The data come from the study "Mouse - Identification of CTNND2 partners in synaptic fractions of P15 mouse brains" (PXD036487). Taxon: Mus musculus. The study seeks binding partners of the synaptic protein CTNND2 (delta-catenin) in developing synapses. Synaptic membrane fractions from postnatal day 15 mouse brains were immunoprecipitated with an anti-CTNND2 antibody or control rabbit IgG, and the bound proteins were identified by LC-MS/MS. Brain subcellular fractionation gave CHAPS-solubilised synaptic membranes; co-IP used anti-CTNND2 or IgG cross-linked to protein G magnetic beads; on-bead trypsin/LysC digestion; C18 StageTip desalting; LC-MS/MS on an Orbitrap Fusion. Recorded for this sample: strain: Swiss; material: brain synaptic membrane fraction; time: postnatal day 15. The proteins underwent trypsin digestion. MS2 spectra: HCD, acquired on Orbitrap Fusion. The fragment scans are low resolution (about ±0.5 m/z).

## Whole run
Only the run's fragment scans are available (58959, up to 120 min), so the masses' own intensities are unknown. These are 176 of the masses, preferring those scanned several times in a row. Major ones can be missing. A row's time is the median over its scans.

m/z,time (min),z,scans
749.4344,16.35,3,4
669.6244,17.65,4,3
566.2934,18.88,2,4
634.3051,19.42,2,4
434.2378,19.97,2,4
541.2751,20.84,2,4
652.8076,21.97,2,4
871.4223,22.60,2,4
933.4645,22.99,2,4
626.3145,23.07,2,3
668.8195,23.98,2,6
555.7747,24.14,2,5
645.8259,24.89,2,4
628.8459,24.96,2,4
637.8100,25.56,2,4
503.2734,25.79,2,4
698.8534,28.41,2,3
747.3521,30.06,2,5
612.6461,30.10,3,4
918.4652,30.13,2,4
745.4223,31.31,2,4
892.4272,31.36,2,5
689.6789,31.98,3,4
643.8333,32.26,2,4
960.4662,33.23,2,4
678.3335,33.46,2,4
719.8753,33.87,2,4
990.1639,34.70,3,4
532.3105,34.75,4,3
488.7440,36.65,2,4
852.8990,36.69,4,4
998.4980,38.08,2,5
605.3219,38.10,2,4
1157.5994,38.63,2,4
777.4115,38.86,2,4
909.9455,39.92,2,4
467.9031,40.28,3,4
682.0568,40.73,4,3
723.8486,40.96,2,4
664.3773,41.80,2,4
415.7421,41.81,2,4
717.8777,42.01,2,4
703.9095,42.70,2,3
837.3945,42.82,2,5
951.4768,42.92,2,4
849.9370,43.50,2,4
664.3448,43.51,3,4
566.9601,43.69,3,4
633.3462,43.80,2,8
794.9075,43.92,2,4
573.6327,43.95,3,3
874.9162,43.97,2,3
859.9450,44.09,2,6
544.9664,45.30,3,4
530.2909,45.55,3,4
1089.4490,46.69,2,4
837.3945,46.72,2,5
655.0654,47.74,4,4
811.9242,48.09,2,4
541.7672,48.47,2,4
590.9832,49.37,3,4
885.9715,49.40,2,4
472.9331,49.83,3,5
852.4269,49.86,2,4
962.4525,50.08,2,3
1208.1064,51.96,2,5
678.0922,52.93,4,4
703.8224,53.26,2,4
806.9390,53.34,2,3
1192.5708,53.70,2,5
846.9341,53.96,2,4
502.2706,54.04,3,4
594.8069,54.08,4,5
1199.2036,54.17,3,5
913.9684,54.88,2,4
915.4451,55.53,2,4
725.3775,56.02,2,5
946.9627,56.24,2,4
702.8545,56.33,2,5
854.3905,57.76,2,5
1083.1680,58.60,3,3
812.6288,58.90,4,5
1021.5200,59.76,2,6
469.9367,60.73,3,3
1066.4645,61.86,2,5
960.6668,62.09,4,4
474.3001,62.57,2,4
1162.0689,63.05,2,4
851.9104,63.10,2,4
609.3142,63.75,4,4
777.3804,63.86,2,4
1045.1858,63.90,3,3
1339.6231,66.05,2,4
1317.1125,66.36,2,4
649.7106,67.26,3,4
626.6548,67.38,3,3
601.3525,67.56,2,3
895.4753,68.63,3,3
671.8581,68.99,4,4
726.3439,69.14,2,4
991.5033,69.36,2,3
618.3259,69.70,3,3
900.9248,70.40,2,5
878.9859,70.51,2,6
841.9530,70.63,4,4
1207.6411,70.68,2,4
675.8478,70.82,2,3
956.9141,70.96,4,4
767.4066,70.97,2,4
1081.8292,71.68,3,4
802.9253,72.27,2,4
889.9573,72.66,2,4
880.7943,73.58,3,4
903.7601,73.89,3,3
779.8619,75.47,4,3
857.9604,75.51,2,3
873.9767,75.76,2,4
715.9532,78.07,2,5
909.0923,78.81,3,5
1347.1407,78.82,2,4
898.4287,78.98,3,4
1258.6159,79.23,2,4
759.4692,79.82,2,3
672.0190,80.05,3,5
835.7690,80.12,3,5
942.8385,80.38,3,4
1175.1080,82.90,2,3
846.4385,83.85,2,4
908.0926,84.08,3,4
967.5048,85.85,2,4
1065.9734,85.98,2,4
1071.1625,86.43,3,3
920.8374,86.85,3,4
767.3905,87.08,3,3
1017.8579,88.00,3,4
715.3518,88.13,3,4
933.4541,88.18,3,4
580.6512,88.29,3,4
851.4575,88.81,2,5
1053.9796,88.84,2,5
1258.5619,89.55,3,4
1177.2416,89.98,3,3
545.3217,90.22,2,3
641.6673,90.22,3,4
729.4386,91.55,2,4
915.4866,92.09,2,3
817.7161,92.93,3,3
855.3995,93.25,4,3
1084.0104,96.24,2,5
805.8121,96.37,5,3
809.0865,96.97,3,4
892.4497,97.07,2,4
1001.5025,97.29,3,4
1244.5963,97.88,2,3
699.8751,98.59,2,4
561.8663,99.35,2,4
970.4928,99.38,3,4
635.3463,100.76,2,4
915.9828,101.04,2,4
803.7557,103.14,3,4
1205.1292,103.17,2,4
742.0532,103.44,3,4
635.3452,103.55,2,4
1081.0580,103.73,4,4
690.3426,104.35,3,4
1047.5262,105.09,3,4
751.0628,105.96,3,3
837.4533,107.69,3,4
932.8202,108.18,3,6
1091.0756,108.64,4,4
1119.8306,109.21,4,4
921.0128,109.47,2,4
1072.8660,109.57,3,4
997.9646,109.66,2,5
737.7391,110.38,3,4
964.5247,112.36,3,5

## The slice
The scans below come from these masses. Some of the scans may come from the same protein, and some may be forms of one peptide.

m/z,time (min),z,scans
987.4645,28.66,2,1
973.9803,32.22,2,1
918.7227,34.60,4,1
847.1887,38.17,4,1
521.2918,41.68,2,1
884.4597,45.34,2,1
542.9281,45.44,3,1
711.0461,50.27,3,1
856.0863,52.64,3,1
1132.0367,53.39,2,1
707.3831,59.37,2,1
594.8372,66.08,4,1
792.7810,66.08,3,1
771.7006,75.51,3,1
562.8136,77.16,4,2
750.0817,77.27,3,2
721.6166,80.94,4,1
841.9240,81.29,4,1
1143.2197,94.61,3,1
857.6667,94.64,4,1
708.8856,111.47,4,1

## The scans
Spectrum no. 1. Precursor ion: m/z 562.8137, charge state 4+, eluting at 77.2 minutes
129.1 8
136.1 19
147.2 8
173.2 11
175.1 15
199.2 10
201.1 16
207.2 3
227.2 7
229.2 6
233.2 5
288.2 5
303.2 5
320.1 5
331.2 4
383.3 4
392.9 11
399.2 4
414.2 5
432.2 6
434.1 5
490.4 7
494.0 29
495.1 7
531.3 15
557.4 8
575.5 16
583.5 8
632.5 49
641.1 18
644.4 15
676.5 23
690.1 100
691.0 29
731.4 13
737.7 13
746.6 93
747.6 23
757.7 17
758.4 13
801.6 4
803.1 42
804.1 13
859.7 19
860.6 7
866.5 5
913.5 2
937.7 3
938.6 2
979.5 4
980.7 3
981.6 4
Identified fragments:
136.1 → imm(Y)
173.2 → a2
175.1 → y1
201.1 → b2
392.9 → y6++
414.2 → b5-H2O
432.2 → b5
531.3 → b6
575.5 → y9++
632.5 → y10++
644.4 → b7
690.1 → y11++
746.6 → y12++
803.1 → y13++
859.7 → y14++
937.7 → y16++
Potential peptides:
- VTSSGVLLLDNYSDRIQVLR (prob. 0.99)
Source protein: 3',5'-cyclic-AMP phosphodiesterase 4A (Pde4a, O89084)

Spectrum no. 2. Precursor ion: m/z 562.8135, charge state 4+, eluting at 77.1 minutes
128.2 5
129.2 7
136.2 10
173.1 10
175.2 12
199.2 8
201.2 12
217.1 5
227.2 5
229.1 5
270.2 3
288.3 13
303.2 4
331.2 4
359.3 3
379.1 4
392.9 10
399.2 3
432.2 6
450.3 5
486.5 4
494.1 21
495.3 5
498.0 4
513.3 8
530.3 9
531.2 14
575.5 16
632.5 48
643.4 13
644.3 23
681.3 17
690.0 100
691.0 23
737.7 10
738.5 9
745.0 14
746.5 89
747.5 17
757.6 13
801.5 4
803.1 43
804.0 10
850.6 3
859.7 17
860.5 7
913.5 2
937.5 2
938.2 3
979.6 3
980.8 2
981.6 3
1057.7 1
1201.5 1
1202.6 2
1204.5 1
Same precursor as scan 1 and at about the same time. The peaks in common include scan 1's y6++, y9++, y10++, y11++, y12++, y13++, y14++ and y16++.
Identified fragments:
136.2 → imm(Y)
173.1 → a2
175.2 → y1
201.2 → b2
288.3 → y2 or b3
392.9 → y6++
432.2 → b5
450.3 → y7++
498.0 → y12+++
513.3 → b6-H2O
531.2 → b6
575.5 → y9++
632.5 → y10++
644.3 → b7
681.3 → y11-H2O++ or y11-NH3++
690.0 → y11++
737.7 → y12-H2O++
746.5 → y12++
757.6 → b8
803.1 → y13++
850.6 → y14-H2O++
859.7 → y14++
937.5 → y16++
Potential peptides:
- VTSSGVLLLDNYSDRIQVLR (prob. 0.99)
Source protein: 3',5'-cyclic-AMP phosphodiesterase 4A (Pde4a, O89084)

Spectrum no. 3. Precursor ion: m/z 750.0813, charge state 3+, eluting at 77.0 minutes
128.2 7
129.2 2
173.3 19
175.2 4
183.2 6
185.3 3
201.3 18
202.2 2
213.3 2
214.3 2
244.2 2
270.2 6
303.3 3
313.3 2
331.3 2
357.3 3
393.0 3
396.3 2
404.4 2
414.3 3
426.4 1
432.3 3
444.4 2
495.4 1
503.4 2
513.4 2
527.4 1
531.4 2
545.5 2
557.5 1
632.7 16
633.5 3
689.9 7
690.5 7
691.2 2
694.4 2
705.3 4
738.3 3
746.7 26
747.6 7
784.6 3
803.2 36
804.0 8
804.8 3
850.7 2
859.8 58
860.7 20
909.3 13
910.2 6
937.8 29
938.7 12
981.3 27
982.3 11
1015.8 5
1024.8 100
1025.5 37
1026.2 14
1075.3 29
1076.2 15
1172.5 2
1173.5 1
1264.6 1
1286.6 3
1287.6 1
Same neutral mass as scan 2, at another charge and at about the same time. Shared peaks include that scan's y1, y6++, y10++, y11++, y12++, y13++, y14++ and y16++.
Identified fragments:
173.3 → a2
175.2 → y1
183.2 → b2-H2O
201.3 → b2
357.3 → b4-H2O
393.0 → y6++
414.3 → b5-H2O
432.3 → b5
531.4 → b6
632.7 → y10++
689.9 → y11++
746.7 → y12++
784.6 → y6
803.2 → y13++
859.8 → y14++
909.3 → y15++
937.8 → y16++
981.3 → y17++ or b18++
1024.8 → y18++
1075.3 → y19++
Potential peptides:
- VTSSGVLLLDNYSDRIQVLR (prob. 0.99)
Source protein: 3',5'-cyclic-AMP phosphodiesterase 4A (Pde4a, O89084)

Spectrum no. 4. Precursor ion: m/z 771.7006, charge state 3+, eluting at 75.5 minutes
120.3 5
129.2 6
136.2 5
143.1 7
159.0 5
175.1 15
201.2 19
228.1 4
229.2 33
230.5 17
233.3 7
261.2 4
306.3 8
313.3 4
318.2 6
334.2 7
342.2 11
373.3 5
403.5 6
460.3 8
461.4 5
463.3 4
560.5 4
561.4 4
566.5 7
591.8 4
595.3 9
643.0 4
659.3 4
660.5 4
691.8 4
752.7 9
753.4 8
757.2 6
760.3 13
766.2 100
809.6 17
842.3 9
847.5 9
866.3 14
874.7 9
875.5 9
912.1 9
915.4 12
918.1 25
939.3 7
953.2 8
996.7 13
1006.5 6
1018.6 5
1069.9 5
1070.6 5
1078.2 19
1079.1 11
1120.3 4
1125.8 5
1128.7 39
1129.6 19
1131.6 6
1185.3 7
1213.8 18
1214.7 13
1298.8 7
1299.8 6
Identified fragments:
159.0 → imm(W)
175.1 → y1
230.5 → y3++
460.3 → y3
566.5 → b9++
591.8 → y9++
595.3 → y14+++
691.8 → y11++
757.2 → y12++
760.3 → y6
996.7 → b16-H2O++
1069.9 → b17++
1131.6 → b9
Potential peptides:
- QWTDRIMAEFFQQGDRER (prob. 0.90)
Source protein: 3',5'-cyclic-AMP phosphodiesterase 4A (Pde4a, O89084)

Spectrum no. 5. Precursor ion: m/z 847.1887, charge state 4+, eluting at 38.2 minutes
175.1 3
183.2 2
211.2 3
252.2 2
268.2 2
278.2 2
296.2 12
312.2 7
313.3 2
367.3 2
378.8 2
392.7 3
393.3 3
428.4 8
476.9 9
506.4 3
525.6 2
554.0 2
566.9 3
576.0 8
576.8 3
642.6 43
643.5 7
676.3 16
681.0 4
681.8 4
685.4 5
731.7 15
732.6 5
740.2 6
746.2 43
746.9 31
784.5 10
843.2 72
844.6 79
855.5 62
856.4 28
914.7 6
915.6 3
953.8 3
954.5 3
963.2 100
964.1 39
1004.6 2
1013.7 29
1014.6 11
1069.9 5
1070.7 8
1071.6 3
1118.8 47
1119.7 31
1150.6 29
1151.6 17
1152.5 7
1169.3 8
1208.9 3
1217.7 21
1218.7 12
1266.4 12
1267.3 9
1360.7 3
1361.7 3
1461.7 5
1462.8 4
Identified fragments:
175.1 → y1
252.2 → b2-H2O
392.7 → b7++
476.9 → b9++
525.6 → b10++
576.0 → b11++
642.6 → y18+++
676.3 → y19+++
681.0 → b13++
685.4 → b6
731.7 → b14++
746.2 → y21+++
784.5 → b7
844.6 → y24+++
855.5 → b8
856.4 → b8 13C
914.7 → y17++
963.2 → y18++
1013.7 → y19++
1069.9 → y20++
1118.8 → y21++
1150.6 → b11
1151.6 → b11 13C
1169.3 → y22++
1217.7 → y23++
1266.4 → y24++
1360.7 → b13
1361.7 → b13 13C
1461.7 → b14
1462.8 → b14 13C
Potential peptides:
- LRGTQEVAPPTPLTPTSHTANTSPRPVSGMER (prob. 0.90)
Source protein: Casein kinase I isoform delta (Csnk1d, Q9DC28)

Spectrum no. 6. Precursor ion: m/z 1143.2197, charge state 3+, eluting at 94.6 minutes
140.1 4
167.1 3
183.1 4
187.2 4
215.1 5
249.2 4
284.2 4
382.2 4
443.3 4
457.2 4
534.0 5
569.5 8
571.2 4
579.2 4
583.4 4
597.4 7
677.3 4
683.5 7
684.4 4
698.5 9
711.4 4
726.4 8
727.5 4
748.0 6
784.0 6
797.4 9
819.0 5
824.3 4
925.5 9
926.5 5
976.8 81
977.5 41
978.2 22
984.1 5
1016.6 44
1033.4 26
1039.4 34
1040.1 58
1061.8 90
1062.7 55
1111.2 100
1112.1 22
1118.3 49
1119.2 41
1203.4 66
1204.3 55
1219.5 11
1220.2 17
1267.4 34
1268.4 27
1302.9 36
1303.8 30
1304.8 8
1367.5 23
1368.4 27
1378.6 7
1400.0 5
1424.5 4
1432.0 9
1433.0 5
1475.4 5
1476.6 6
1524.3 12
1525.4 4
Identified fragments:
187.2 → a2
215.1 → b2
284.2 → b3-H3PO4
382.2 → b3
534.0 → y9++
569.5 → y10++
677.3 → b6-H2O
698.5 → y6
726.4 → b7-H3PO4
727.5 → b7-H3PO4 13C
748.0 → y13++
797.4 → b8-H3PO4
819.0 → y15++
824.3 → b7
925.5 → b9-H3PO4
926.5 → b9-H3PO4 13C
976.8 → y18++
978.2 → y28-H2O+++ or y28-NH3+++
984.1 → y28+++
1016.6 → y29+++
1033.4 → y19++
1039.4 → y30-H3PO4+++
1061.8 → y20++
1118.3 → y21++
1203.4 → y23++
1267.4 → y24++
1302.9 → y25++
1367.5 → y26++
1432.0 → y27++
1475.4 → y28++
Potential peptides:
- TLS(+79.97)PSEEAQGLLGLPSMAAEVEAPRDHLAAMR (prob. 0.90)
Source protein: 3',5'-cyclic-AMP phosphodiesterase 4A (Pde4a, O89084)

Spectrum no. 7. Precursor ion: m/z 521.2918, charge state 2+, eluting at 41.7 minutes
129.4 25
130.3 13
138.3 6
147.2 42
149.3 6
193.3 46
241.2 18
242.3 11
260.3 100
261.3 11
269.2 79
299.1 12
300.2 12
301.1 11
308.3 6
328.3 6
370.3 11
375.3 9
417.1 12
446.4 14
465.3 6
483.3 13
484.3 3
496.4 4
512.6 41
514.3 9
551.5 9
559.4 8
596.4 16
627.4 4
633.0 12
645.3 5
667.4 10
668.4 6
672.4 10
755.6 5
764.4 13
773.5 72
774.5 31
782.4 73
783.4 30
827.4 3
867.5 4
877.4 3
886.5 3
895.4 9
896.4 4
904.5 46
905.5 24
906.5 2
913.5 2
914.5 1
Identified fragments:
147.2 → y1
241.2 → a2
260.3 → y2
269.2 → b2
370.3 → b3
375.3 → y3
446.4 → y4
465.3 → b4-H2O
483.3 → b4
484.3 → b4 13C
512.6 → p-H2O++
559.4 → y5
596.4 → b5
667.4 → b6
672.4 → y6
755.6 → y7-H2O
764.4 → b7-H2O
773.5 → y7
774.5 → y7 13C
782.4 → b7
783.4 → b7 13C
867.5 → a8
877.4 → b8-H2O
886.5 → y8-H2O
895.4 → b8
896.4 → b8 13C
904.5 → y8
905.5 → y8 13C
Potential peptides:
- HMTLLADLK (prob. 0.99)
Source protein: 3',5'-cyclic-AMP phosphodiesterase 4A (Pde4a, O89084)

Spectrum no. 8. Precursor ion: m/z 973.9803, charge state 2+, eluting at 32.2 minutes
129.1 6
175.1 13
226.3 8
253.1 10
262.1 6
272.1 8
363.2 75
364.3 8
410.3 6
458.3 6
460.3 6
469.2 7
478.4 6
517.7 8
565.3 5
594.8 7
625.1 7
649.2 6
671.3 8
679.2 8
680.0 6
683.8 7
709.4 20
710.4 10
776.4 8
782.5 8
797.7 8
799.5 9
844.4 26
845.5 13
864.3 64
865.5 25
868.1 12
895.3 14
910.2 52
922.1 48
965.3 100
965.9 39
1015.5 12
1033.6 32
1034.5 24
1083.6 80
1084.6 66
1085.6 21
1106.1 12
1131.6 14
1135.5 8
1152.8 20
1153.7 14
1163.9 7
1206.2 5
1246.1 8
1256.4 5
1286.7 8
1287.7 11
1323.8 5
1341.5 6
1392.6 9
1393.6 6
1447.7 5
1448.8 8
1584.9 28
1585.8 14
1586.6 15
Identified fragments:
129.1 → b2
175.1 → y1
226.3 → b3
262.1 → y2
363.2 → y3
364.3 → y3 13C
460.3 → y4-H2O
478.4 → y4
517.7 → y9++
782.5 → b9-NH3
799.5 → b9
910.2 → y17++
965.3 → p-H2O++
965.9 → p-NH3++
1015.5 → y9-H2O
1033.6 → y9
1034.5 → y9 13C
1131.6 → y10-NH3
1323.8 → b14-H2O
1341.5 → b14
1392.6 → y13-NH3
1393.6 → y13-NH3 13C
1584.9 → b16
1585.8 → b16 13C
Potential peptides:
- GAPVNVSSSDLTGRQDTSR (prob. 0.99)
Source protein: Casein kinase I isoform delta (Csnk1d, Q9DC28)

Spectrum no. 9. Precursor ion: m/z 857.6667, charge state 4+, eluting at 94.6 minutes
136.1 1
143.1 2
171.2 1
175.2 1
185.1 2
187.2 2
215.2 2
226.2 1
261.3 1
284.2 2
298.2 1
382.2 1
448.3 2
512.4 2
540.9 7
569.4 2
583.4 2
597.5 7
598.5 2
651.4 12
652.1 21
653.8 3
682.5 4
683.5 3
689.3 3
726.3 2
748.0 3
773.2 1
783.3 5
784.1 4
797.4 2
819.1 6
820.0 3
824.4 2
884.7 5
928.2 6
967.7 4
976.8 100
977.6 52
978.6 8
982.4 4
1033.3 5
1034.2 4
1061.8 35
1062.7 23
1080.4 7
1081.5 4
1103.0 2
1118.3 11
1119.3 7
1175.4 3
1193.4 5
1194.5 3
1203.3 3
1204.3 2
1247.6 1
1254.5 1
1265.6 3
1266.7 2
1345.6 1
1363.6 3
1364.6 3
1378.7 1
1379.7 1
The same neutral mass as scan 6, in a different charge state and at about the same time. Shared peaks include that scan's y13++, y15++, y18++, y19++, y20++, y21++ and y23++.
Identified fragments:
187.2 → a2
284.2 → b3-H3PO4
651.4 → y18+++
689.3 → y19+++
726.3 → b7-H3PO4
748.0 → y13++
797.4 → b8-H3PO4
819.1 → y15++
884.7 → y16++
928.2 → y17++
976.8 → y18++
982.4 → b10-H3PO4
1033.3 → y19++
1061.8 → y20++
1080.4 → b10
1118.3 → y21++
1193.4 → b11
1194.5 → b11 13C
1203.3 → y23++
1265.6 → b13-H3PO4
1363.6 → b13
1364.6 → b13 13C
1378.7 → b14-H3PO4
1379.7 → b14-H3PO4 13C
Potential peptides:
- TLS(+79.97)PSEEAQGLLGLPSMAAEVEAPRDHLAAMR (prob. 0.90)
Source protein: 3',5'-cyclic-AMP phosphodiesterase 4A (Pde4a, O89084)

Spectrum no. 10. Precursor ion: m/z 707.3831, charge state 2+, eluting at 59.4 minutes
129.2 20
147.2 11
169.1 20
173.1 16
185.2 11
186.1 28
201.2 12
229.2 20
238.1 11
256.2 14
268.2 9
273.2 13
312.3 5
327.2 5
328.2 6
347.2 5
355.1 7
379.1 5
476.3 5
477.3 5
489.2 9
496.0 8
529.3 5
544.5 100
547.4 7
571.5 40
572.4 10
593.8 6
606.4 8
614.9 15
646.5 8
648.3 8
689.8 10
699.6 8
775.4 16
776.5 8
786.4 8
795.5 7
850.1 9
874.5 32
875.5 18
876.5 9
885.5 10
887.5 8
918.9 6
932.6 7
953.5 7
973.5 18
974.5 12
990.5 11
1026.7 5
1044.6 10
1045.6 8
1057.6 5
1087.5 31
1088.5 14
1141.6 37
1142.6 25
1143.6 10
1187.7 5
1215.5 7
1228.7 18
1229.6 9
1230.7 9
Identified fragments:
129.2 → y1-H2O
147.2 → y1
169.1 → b2-NH3
186.1 → b2
256.2 → b3-NH3
273.2 → b3
347.2 → y3
476.3 → y4
529.3 → y5-H2O
547.4 → y5
571.5 → y11++
614.9 → y12++
646.5 → y6
775.4 → y7
776.5 → y7 13C
874.5 → y8
875.5 → y8 13C
973.5 → y9
974.5 → y9 13C
1026.7 → y10-H2O
1044.6 → y10
1045.6 → y10 13C
1141.6 → y11
1142.6 → y11 13C
1228.7 → y12
1229.6 → y12 13C
Potential peptides:
- GQSPAVVEVAESLK (prob. 0.99)
Source protein: 3',5'-cyclic-AMP phosphodiesterase 4A (Pde4a, O89084)

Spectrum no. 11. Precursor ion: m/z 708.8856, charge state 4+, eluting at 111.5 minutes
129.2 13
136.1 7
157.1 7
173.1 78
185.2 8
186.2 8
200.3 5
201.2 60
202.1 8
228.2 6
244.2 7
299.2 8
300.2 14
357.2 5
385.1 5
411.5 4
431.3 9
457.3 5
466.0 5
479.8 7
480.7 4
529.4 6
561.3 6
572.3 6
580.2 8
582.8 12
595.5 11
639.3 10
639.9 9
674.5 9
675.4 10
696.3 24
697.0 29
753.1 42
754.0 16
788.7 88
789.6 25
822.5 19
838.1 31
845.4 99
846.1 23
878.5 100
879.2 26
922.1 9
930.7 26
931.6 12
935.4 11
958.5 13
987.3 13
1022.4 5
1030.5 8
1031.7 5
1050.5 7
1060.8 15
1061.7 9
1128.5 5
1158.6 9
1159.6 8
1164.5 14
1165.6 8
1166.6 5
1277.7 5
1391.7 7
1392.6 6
Identified fragments:
157.1 → y1-H2O
173.1 → a2
201.2 → b2
300.2 → b3
357.2 → b4
431.3 → y3
529.4 → y4-NH3
580.2 → b11++
582.8 → y9++
639.3 → y10++
675.4 → y5
753.1 → y12++
788.7 → y13++
822.5 → y6
838.1 → y14++
845.4 → y22+++
878.5 → y23+++
930.7 → y16++
935.4 → y7
987.3 → y17++
1030.5 → b10
1031.7 → b10 13C
1050.5 → y8
1060.8 → y18++
1158.6 → b11
1159.6 → b11 13C
1164.5 → y9
1165.6 → y9 13C
1277.7 → y10
1391.7 → y11
1392.6 → y11 13C
Potential peptides:
- SLVGLDKFLGQVAINLNDIFEDKQR (prob. 0.99)
Source protein: Rab11 family-interacting protein 2 (Rab11fip2, G3XA57)

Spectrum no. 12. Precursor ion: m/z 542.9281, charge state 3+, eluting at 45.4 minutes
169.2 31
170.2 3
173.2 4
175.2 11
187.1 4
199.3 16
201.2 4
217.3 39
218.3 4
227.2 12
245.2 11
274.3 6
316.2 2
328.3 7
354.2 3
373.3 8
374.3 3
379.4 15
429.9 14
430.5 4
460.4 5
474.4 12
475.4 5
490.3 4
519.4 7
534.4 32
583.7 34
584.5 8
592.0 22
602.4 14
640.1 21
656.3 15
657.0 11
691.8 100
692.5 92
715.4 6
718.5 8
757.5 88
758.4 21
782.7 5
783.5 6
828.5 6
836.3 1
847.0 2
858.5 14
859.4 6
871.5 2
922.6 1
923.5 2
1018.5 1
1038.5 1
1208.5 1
Relative to scan 4, this peptide measures about 686.32 Da lighter. The peaks in common include scan 4's y1, y3, y9++, y11++ and y12++.
Identified fragments:
175.2 → y1
217.3 → a2
227.2 → b2-H2O
245.2 → b2
316.2 → b3
460.4 → y3
592.0 → y9++
656.3 → y10++
691.8 → y11++
757.5 → y12++
Potential peptides:
- IMAEFFQQGDRER (prob. 0.99)
Source protein: 3',5'-cyclic-AMP phosphodiesterase 4A (Pde4a, O89084) (or a close relative)

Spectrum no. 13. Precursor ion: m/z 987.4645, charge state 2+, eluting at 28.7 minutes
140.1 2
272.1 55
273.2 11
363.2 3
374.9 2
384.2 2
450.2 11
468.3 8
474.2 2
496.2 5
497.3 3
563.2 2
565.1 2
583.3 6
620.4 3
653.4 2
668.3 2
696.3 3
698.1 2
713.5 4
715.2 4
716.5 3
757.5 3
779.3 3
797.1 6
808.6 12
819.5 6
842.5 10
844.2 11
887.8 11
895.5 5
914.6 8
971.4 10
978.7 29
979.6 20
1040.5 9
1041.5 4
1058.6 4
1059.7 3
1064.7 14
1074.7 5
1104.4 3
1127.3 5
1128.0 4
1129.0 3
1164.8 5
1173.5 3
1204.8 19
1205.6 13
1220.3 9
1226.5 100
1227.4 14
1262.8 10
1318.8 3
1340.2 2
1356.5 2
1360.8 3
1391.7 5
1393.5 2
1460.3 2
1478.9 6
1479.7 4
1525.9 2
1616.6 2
Identified fragments:
363.2 → y3
450.2 → y4
468.3 → a5
496.2 → b5
563.2 → y5
583.3 → b6
808.6 → y15++
844.2 → y16++
887.8 → y17++
914.6 → b18++
978.7 → p-H2O++
1040.5 → y10-H2O
1058.6 → y10
1059.7 → y10 13C
1173.5 → y11
1391.7 → y13
1393.5 → b14-H2O
Potential peptides:
- LSSAHSMSDLTGSHLSSEK (prob. 0.99)
Source protein: Rab11 family-interacting protein 2 (Rab11fip2, G3XA57)

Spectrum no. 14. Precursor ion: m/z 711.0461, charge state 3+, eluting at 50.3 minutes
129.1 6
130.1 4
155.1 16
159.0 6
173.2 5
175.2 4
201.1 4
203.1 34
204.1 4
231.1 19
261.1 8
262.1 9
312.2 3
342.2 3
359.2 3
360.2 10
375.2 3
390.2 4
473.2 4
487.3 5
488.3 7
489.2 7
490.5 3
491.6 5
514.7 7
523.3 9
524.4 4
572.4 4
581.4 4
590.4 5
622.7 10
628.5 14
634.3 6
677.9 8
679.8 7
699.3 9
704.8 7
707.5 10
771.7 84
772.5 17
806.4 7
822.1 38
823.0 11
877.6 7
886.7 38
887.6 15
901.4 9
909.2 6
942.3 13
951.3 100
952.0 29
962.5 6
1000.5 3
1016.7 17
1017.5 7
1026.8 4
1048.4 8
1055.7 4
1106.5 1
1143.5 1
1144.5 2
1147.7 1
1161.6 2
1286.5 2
Identified fragments:
129.1 → y1-H2O
203.1 → a2
231.1 → b2
342.2 → b3-H2O
360.2 → b3
487.3 → y4
488.3 → y8++
572.4 → b5-H2O
590.4 → b5
622.7 → y10++
628.5 → b11++
771.7 → y13++
822.1 → y14++
886.7 → y15++
942.3 → y16-H2O++
951.3 → y16++
1000.5 → b9
1016.7 → y17++
Potential peptides:
- VMEETPSILRVPYEPSRK (prob. 0.99)
Source protein: Rab11 family-interacting protein 2 (Rab11fip2, G3XA57)

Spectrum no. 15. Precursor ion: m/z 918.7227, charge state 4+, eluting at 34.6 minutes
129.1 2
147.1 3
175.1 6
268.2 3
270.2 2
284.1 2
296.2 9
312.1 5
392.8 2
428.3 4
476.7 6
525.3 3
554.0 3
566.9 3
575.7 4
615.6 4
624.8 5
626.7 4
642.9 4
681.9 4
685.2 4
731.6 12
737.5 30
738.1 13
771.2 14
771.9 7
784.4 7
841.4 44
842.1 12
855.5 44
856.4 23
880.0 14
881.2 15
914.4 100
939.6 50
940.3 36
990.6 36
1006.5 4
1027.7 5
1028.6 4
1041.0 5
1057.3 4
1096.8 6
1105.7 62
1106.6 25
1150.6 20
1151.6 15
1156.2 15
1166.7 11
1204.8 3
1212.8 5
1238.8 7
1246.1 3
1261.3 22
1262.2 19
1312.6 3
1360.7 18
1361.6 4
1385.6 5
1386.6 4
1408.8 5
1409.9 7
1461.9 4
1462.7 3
Identified fragments:
175.1 → y1
270.2 → b2
392.8 → b7++
428.3 → b4
525.3 → b10++
685.2 → b6
731.6 → b14++ or y20-H2O+++
737.5 → y20+++
771.2 → y21+++ or b15-H2O++
784.4 → b7
841.4 → y23+++
855.5 → b8
856.4 → b8 13C
914.4 → p-H2O++++
939.6 → y26+++
1006.5 → y18++
1057.3 → y19++
1105.7 → y20++
1150.6 → b11
1151.6 → b11 13C
1156.2 → y21++
1166.7 → b33+++
1212.8 → y22++
1261.3 → y23++
1360.7 → b13
1361.6 → b13 13C
1408.8 → y26++
1461.9 → b14
1462.7 → b14 13C
Potential peptides:
- LRGTQEVAPPTPLTPTSHTANTSPRPVSGMERER picked at isotope +1 (prob. 0.40)
Source protein: Casein kinase I isoform delta (Csnk1d, Q9DC28), if the peptide is right

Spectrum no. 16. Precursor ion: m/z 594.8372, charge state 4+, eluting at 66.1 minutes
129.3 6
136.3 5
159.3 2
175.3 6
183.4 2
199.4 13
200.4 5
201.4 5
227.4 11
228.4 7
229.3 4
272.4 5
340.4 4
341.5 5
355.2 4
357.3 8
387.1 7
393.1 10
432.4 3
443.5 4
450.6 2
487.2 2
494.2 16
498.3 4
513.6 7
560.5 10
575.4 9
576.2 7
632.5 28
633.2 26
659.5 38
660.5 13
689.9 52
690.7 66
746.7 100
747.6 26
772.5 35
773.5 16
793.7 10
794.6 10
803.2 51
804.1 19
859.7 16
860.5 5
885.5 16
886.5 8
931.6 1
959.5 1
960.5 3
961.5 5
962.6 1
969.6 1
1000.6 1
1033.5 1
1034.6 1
Against scan 1, the neutral mass is about 128.09 Da heavier. The peaks in common include that scan's y1, y6++, y9++, y10++, y11++, y12++, y13++ and y14++. Shifted by that mass: scan 1's b5 to 560.5 (b6 here), b6 to 659.5 (b7 here), b7 to 772.5 (b8 here).
Identified fragments:
175.3 → y1
393.1 → y6++
443.5 → b9++
494.2 → y8++
560.5 → b6
575.4 → y9++
632.5 → y10++
659.5 → b7
660.5 → b7 13C
689.9 → y11++
746.7 → y12++
772.5 → b8
773.5 → b8 13C
803.2 → y13++
859.7 → y14++
885.5 → b9
886.5 → b9 13C
Potential peptides:
- KVTSSGVLLLDNYSDRIQVLR (prob. 0.99)
Source protein: 3',5'-cyclic-AMP phosphodiesterase 4A (Pde4a, O89084)

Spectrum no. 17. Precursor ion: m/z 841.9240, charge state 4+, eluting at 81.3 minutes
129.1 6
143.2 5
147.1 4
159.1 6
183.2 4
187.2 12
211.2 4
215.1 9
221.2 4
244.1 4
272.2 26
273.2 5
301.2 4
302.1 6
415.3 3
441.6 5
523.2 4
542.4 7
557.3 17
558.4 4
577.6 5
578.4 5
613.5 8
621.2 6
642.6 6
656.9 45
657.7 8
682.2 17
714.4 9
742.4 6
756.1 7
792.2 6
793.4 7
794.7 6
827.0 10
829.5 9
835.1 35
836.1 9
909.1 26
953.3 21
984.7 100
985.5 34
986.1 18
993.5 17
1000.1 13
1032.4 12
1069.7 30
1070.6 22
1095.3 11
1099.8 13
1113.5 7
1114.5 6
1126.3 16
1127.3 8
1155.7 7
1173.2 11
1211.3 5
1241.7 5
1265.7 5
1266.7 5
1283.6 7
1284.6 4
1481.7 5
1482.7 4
Identified fragments:
187.2 → a2
215.1 → b2
302.1 → b3
415.3 → y7++
557.3 → b11++
656.9 → y18+++
714.4 → y6
756.1 → y13++
827.0 → y15++
829.5 → y7
984.7 → y18++
985.5 → y8
1069.7 → y20++
1095.3 → b11-H2O
1113.5 → b11
1114.5 → b11 13C
1126.3 → y21++
1211.3 → y23++
1283.6 → b13
1284.6 → b13 13C
Potential peptides:
- TLSPSEEAQGLLGLPSMAAEVEAPRDHLAAM(+15.99)R picked at isotope +1 (prob. 0.90)
Source protein: 3',5'-cyclic-AMP phosphodiesterase 4A (Pde4a, O89084)

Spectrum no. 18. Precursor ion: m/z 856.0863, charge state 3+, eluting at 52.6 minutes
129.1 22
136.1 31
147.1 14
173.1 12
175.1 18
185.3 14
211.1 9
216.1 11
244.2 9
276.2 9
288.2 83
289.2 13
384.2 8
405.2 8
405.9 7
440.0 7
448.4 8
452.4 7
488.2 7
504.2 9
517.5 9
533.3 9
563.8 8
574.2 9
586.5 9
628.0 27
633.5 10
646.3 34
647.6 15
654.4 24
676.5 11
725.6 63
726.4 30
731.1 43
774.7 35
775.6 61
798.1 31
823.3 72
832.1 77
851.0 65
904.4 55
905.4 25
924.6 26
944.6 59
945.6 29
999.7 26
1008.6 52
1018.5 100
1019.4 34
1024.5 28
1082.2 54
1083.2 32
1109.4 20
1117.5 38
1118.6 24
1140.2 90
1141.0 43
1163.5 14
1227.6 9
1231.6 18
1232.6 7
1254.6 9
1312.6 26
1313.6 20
Identified fragments:
175.1 → y1
276.2 → a2
288.2 → y2
574.2 → b11-H2O++
628.0 → y11++
725.6 → b13++
774.7 → b14++
798.1 → b22+++
832.1 → y15++ or b15++
904.4 → y8 or b8
1018.5 → y9
1019.4 → y9 13C
1117.5 → y10
1118.6 → y10 13C
1140.2 → b21++
1254.6 → y11
1312.6 → b12
1313.6 → b12 13C
Potential peptides:
- FRASTIMPSSSFHVNPTSSEDLR (prob. 0.90)
Source protein: Rab11 family-interacting protein 2 (Rab11fip2, G3XA57)

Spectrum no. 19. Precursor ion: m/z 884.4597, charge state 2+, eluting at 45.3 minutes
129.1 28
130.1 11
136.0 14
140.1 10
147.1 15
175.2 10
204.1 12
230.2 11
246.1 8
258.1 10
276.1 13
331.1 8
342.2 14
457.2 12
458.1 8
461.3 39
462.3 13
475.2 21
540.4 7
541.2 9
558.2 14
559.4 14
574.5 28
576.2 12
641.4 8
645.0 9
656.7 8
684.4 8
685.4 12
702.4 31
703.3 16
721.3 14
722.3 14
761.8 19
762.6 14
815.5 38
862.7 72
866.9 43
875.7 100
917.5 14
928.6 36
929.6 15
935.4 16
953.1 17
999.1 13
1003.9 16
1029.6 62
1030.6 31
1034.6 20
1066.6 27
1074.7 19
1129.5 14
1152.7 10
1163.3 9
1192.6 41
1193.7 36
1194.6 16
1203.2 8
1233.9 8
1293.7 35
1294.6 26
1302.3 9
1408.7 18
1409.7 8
Identified fragments:
129.1 → y1-H2O
136.0 → imm(Y)
147.1 → y1
246.1 → b3
258.1 → y2-H2O
276.1 → y2
342.2 → b4-H2O
457.2 → b5-H2O
461.3 → y4
462.3 → y4 13C
475.2 → b5
558.2 → b6-H2O
574.5 → y5
576.2 → b6
684.4 → y6-H2O
685.4 → y6-NH3
702.4 → y6
703.3 → y6 13C
721.3 → b7-H2O
722.3 → b7-NH3
815.5 → y7
875.7 → p-H2O++
928.6 → y8
929.6 → y8 13C
935.4 → b9-H2O
1029.6 → y9
1030.6 → y9 13C
1066.6 → b10
1192.6 → y10
1193.7 → y10 13C
1194.6 → b11
1293.7 → y11
1294.6 → y11 13C
1408.7 → y12
1409.7 → y12 13C
Potential peptides:
- SGTNDTYTIIQLGKEK (prob. 0.99)
Source protein: Rab11 family-interacting protein 2 (Rab11fip2, G3XA57)

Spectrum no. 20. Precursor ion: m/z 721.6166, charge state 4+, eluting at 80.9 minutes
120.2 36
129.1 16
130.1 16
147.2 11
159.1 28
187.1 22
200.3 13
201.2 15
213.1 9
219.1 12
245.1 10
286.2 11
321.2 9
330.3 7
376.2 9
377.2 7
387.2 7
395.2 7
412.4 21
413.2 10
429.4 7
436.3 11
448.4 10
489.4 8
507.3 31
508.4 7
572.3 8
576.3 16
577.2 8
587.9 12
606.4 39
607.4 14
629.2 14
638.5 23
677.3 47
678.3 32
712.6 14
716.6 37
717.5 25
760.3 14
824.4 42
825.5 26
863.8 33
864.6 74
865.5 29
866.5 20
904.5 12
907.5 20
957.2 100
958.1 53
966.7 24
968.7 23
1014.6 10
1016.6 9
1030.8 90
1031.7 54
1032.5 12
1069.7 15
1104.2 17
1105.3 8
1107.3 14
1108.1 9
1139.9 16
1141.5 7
Identified fragments:
120.2 → imm(F)
147.2 → y1
159.1 → imm(W)
321.2 → y3
412.4 → b7++
436.3 → y4
489.4 → y5-H2O
507.3 → y5
508.4 → y5 13C
572.3 → y15+++
606.4 → y6
607.4 → y6 13C
638.5 → b16+++
677.3 → y7
760.3 → b19+++
824.4 → y8
825.5 → y8 13C
863.8 → b15++
957.2 → b16++
966.7 → y17++
1030.8 → b17++
1104.2 → b18++
1139.9 → b19++
Potential peptides:
- VRKPNDLEAFRIDGDWFFAVADSSK (prob. 0.99)
Source protein: Leucine-rich repeat LGI family member 3 (Lgi3, Q8K406)

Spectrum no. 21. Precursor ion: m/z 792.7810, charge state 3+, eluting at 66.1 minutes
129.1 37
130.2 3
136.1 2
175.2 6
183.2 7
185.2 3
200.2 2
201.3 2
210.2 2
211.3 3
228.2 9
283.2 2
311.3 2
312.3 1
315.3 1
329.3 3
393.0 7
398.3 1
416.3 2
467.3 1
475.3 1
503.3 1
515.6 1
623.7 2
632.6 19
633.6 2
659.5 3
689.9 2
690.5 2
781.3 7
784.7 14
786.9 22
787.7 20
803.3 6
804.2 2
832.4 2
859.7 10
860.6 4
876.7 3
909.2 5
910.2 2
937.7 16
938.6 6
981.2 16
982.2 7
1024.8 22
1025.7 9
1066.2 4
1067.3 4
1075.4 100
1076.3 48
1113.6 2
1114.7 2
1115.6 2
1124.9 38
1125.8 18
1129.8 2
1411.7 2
Same neutral mass as scan 16, in a different charge state and at about the same time. The peaks in common include scan 16's b7, y1, y6++, y10++, y13++ and y14++.
Identified fragments:
175.2 → y1
211.3 → b2-NH3
228.2 → b2
329.3 → b3
393.0 → y6++
416.3 → b4
503.3 → b5
632.6 → y10++
659.5 → b7
784.7 → y6
786.9 → p-H2O+++
803.3 → y13++
859.7 → y14++
909.2 → y15++
937.7 → y16++
981.2 → y17++
1024.8 → y18++
1066.2 → y19-H2O++
1075.4 → y19++
1113.6 → b11
1115.6 → y20-H2O++
1124.9 → y20++
Potential peptides:
- KVTSSGVLLLDNYSDRIQVLR (prob. 0.99)
Source protein: 3',5'-cyclic-AMP phosphodiesterase 4A (Pde4a, O89084)

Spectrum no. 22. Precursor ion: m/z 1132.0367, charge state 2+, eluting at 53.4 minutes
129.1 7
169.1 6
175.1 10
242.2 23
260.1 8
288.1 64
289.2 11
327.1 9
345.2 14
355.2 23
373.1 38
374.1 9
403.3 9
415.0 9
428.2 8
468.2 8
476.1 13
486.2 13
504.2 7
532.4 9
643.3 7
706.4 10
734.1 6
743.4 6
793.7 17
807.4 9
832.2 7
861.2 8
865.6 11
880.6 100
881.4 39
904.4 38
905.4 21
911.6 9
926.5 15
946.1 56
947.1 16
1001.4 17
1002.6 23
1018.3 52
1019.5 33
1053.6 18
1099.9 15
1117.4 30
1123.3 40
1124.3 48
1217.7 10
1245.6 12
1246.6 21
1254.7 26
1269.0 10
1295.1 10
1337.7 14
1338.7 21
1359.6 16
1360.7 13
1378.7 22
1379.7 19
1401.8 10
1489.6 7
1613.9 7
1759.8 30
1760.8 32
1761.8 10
Compared with scan 18, the neutral mass is about 303.18 Da lighter. Shared peaks include that scan's y1, y2, y9, y10 and y11.
Identified fragments:
175.1 → y1
242.2 → b3-H2O
260.1 → b3
288.1 → y2
345.2 → a4
355.2 → b4-H2O
373.1 → b4
374.1 → b4 13C
403.3 → y3
476.1 → a5
486.2 → b5-H2O
504.2 → b5
532.4 → y4
706.4 → y6
807.4 → y7
832.2 → y15++
880.6 → y16++
904.4 → y8
905.4 → y8 13C
946.1 → y17++
1001.4 → y9-NH3
1002.6 → y18++
1018.3 → y9
1019.5 → y9 13C
1117.4 → y10
1123.3 → p-H2O++
1245.6 → b12
1254.7 → y11
1359.6 → b13
1360.7 → b13 13C
1401.8 → y12
1759.8 → y16
1760.8 → y16 13C
Potential peptides:
- ASTIMPSSSFHVNPTSSEDLR (prob. 0.99)
Source protein: Rab11 family-interacting protein 2 (Rab11fip2, G3XA57)

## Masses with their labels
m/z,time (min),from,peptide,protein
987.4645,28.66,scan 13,LSSAHSMSDLTGSHLSSEK,Rab11fip2
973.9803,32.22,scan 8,GAPVNVSSSDLTGRQDTSR,Csnk1d
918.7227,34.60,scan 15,LRGTQEVAPPTPLTPTSHTANTSPRPVSGMERER picked at isotope +1 (only a guess),"Csnk1d, if the peptide is right"
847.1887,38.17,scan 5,LRGTQEVAPPTPLTPTSHTANTSPRPVSGMER,Csnk1d
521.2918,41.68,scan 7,HMTLLADLK,Pde4a
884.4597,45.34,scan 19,SGTNDTYTIIQLGKEK,Rab11fip2
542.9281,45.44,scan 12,IMAEFFQQGDRER,Pde4a (or a close relative)
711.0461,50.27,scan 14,VMEETPSILRVPYEPSRK,Rab11fip2
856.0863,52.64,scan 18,FRASTIMPSSSFHVNPTSSEDLR,Rab11fip2
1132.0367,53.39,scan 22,ASTIMPSSSFHVNPTSSEDLR,Rab11fip2
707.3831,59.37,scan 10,GQSPAVVEVAESLK,Pde4a
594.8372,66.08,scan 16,KVTSSGVLLLDNYSDRIQVLR,Pde4a
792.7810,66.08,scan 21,KVTSSGVLLLDNYSDRIQVLR,Pde4a
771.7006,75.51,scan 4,QWTDRIMAEFFQQGDRER,Pde4a
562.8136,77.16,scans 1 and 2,VTSSGVLLLDNYSDRIQVLR,Pde4a
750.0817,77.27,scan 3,VTSSGVLLLDNYSDRIQVLR,Pde4a
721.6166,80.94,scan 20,VRKPNDLEAFRIDGDWFFAVADSSK,Lgi3
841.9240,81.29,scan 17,TLSPSEEAQGLLGLPSMAAEVEAPRDHLAAM(+15.99)R picked at isotope +1,Pde4a
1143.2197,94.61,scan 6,TLS(+79.97)PSEEAQGLLGLPSMAAEVEAPRDHLAAMR,Pde4a
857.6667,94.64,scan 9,TLS(+79.97)PSEEAQGLLGLPSMAAEVEAPRDHLAAMR,Pde4a
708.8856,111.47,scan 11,SLVGLDKFLGQVAINLNDIFEDKQR,Rab11fip2

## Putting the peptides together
- Scans 1, 2, 3, 4, 6, 7, 9, 10, 12, 16, 17 and 21: 7 peptides of 3',5'-cyclic-AMP phosphodiesterase 4A (Pde4a, O89084). These scans cover residues 535-543, 550-570, 590-607, 738-751 and 784-815 of its 844 residues. 1 of the peptides could also come from a close relative.
- Scans 5 and 8: 2 peptides of Casein kinase I isoform delta (Csnk1d, Q9DC28). These scans cover residues 334-365 and 376-394 of its 415 residues. Scan 15 may belong here too.
- Scans 11, 13, 14, 18, 19 and 22: 6 peptides of Rab11 family-interacting protein 2 (Rab11fip2, G3XA57). These scans cover residues 31-46, 90-114, 222-240, 412-434 and 488-505 of its 512 residues.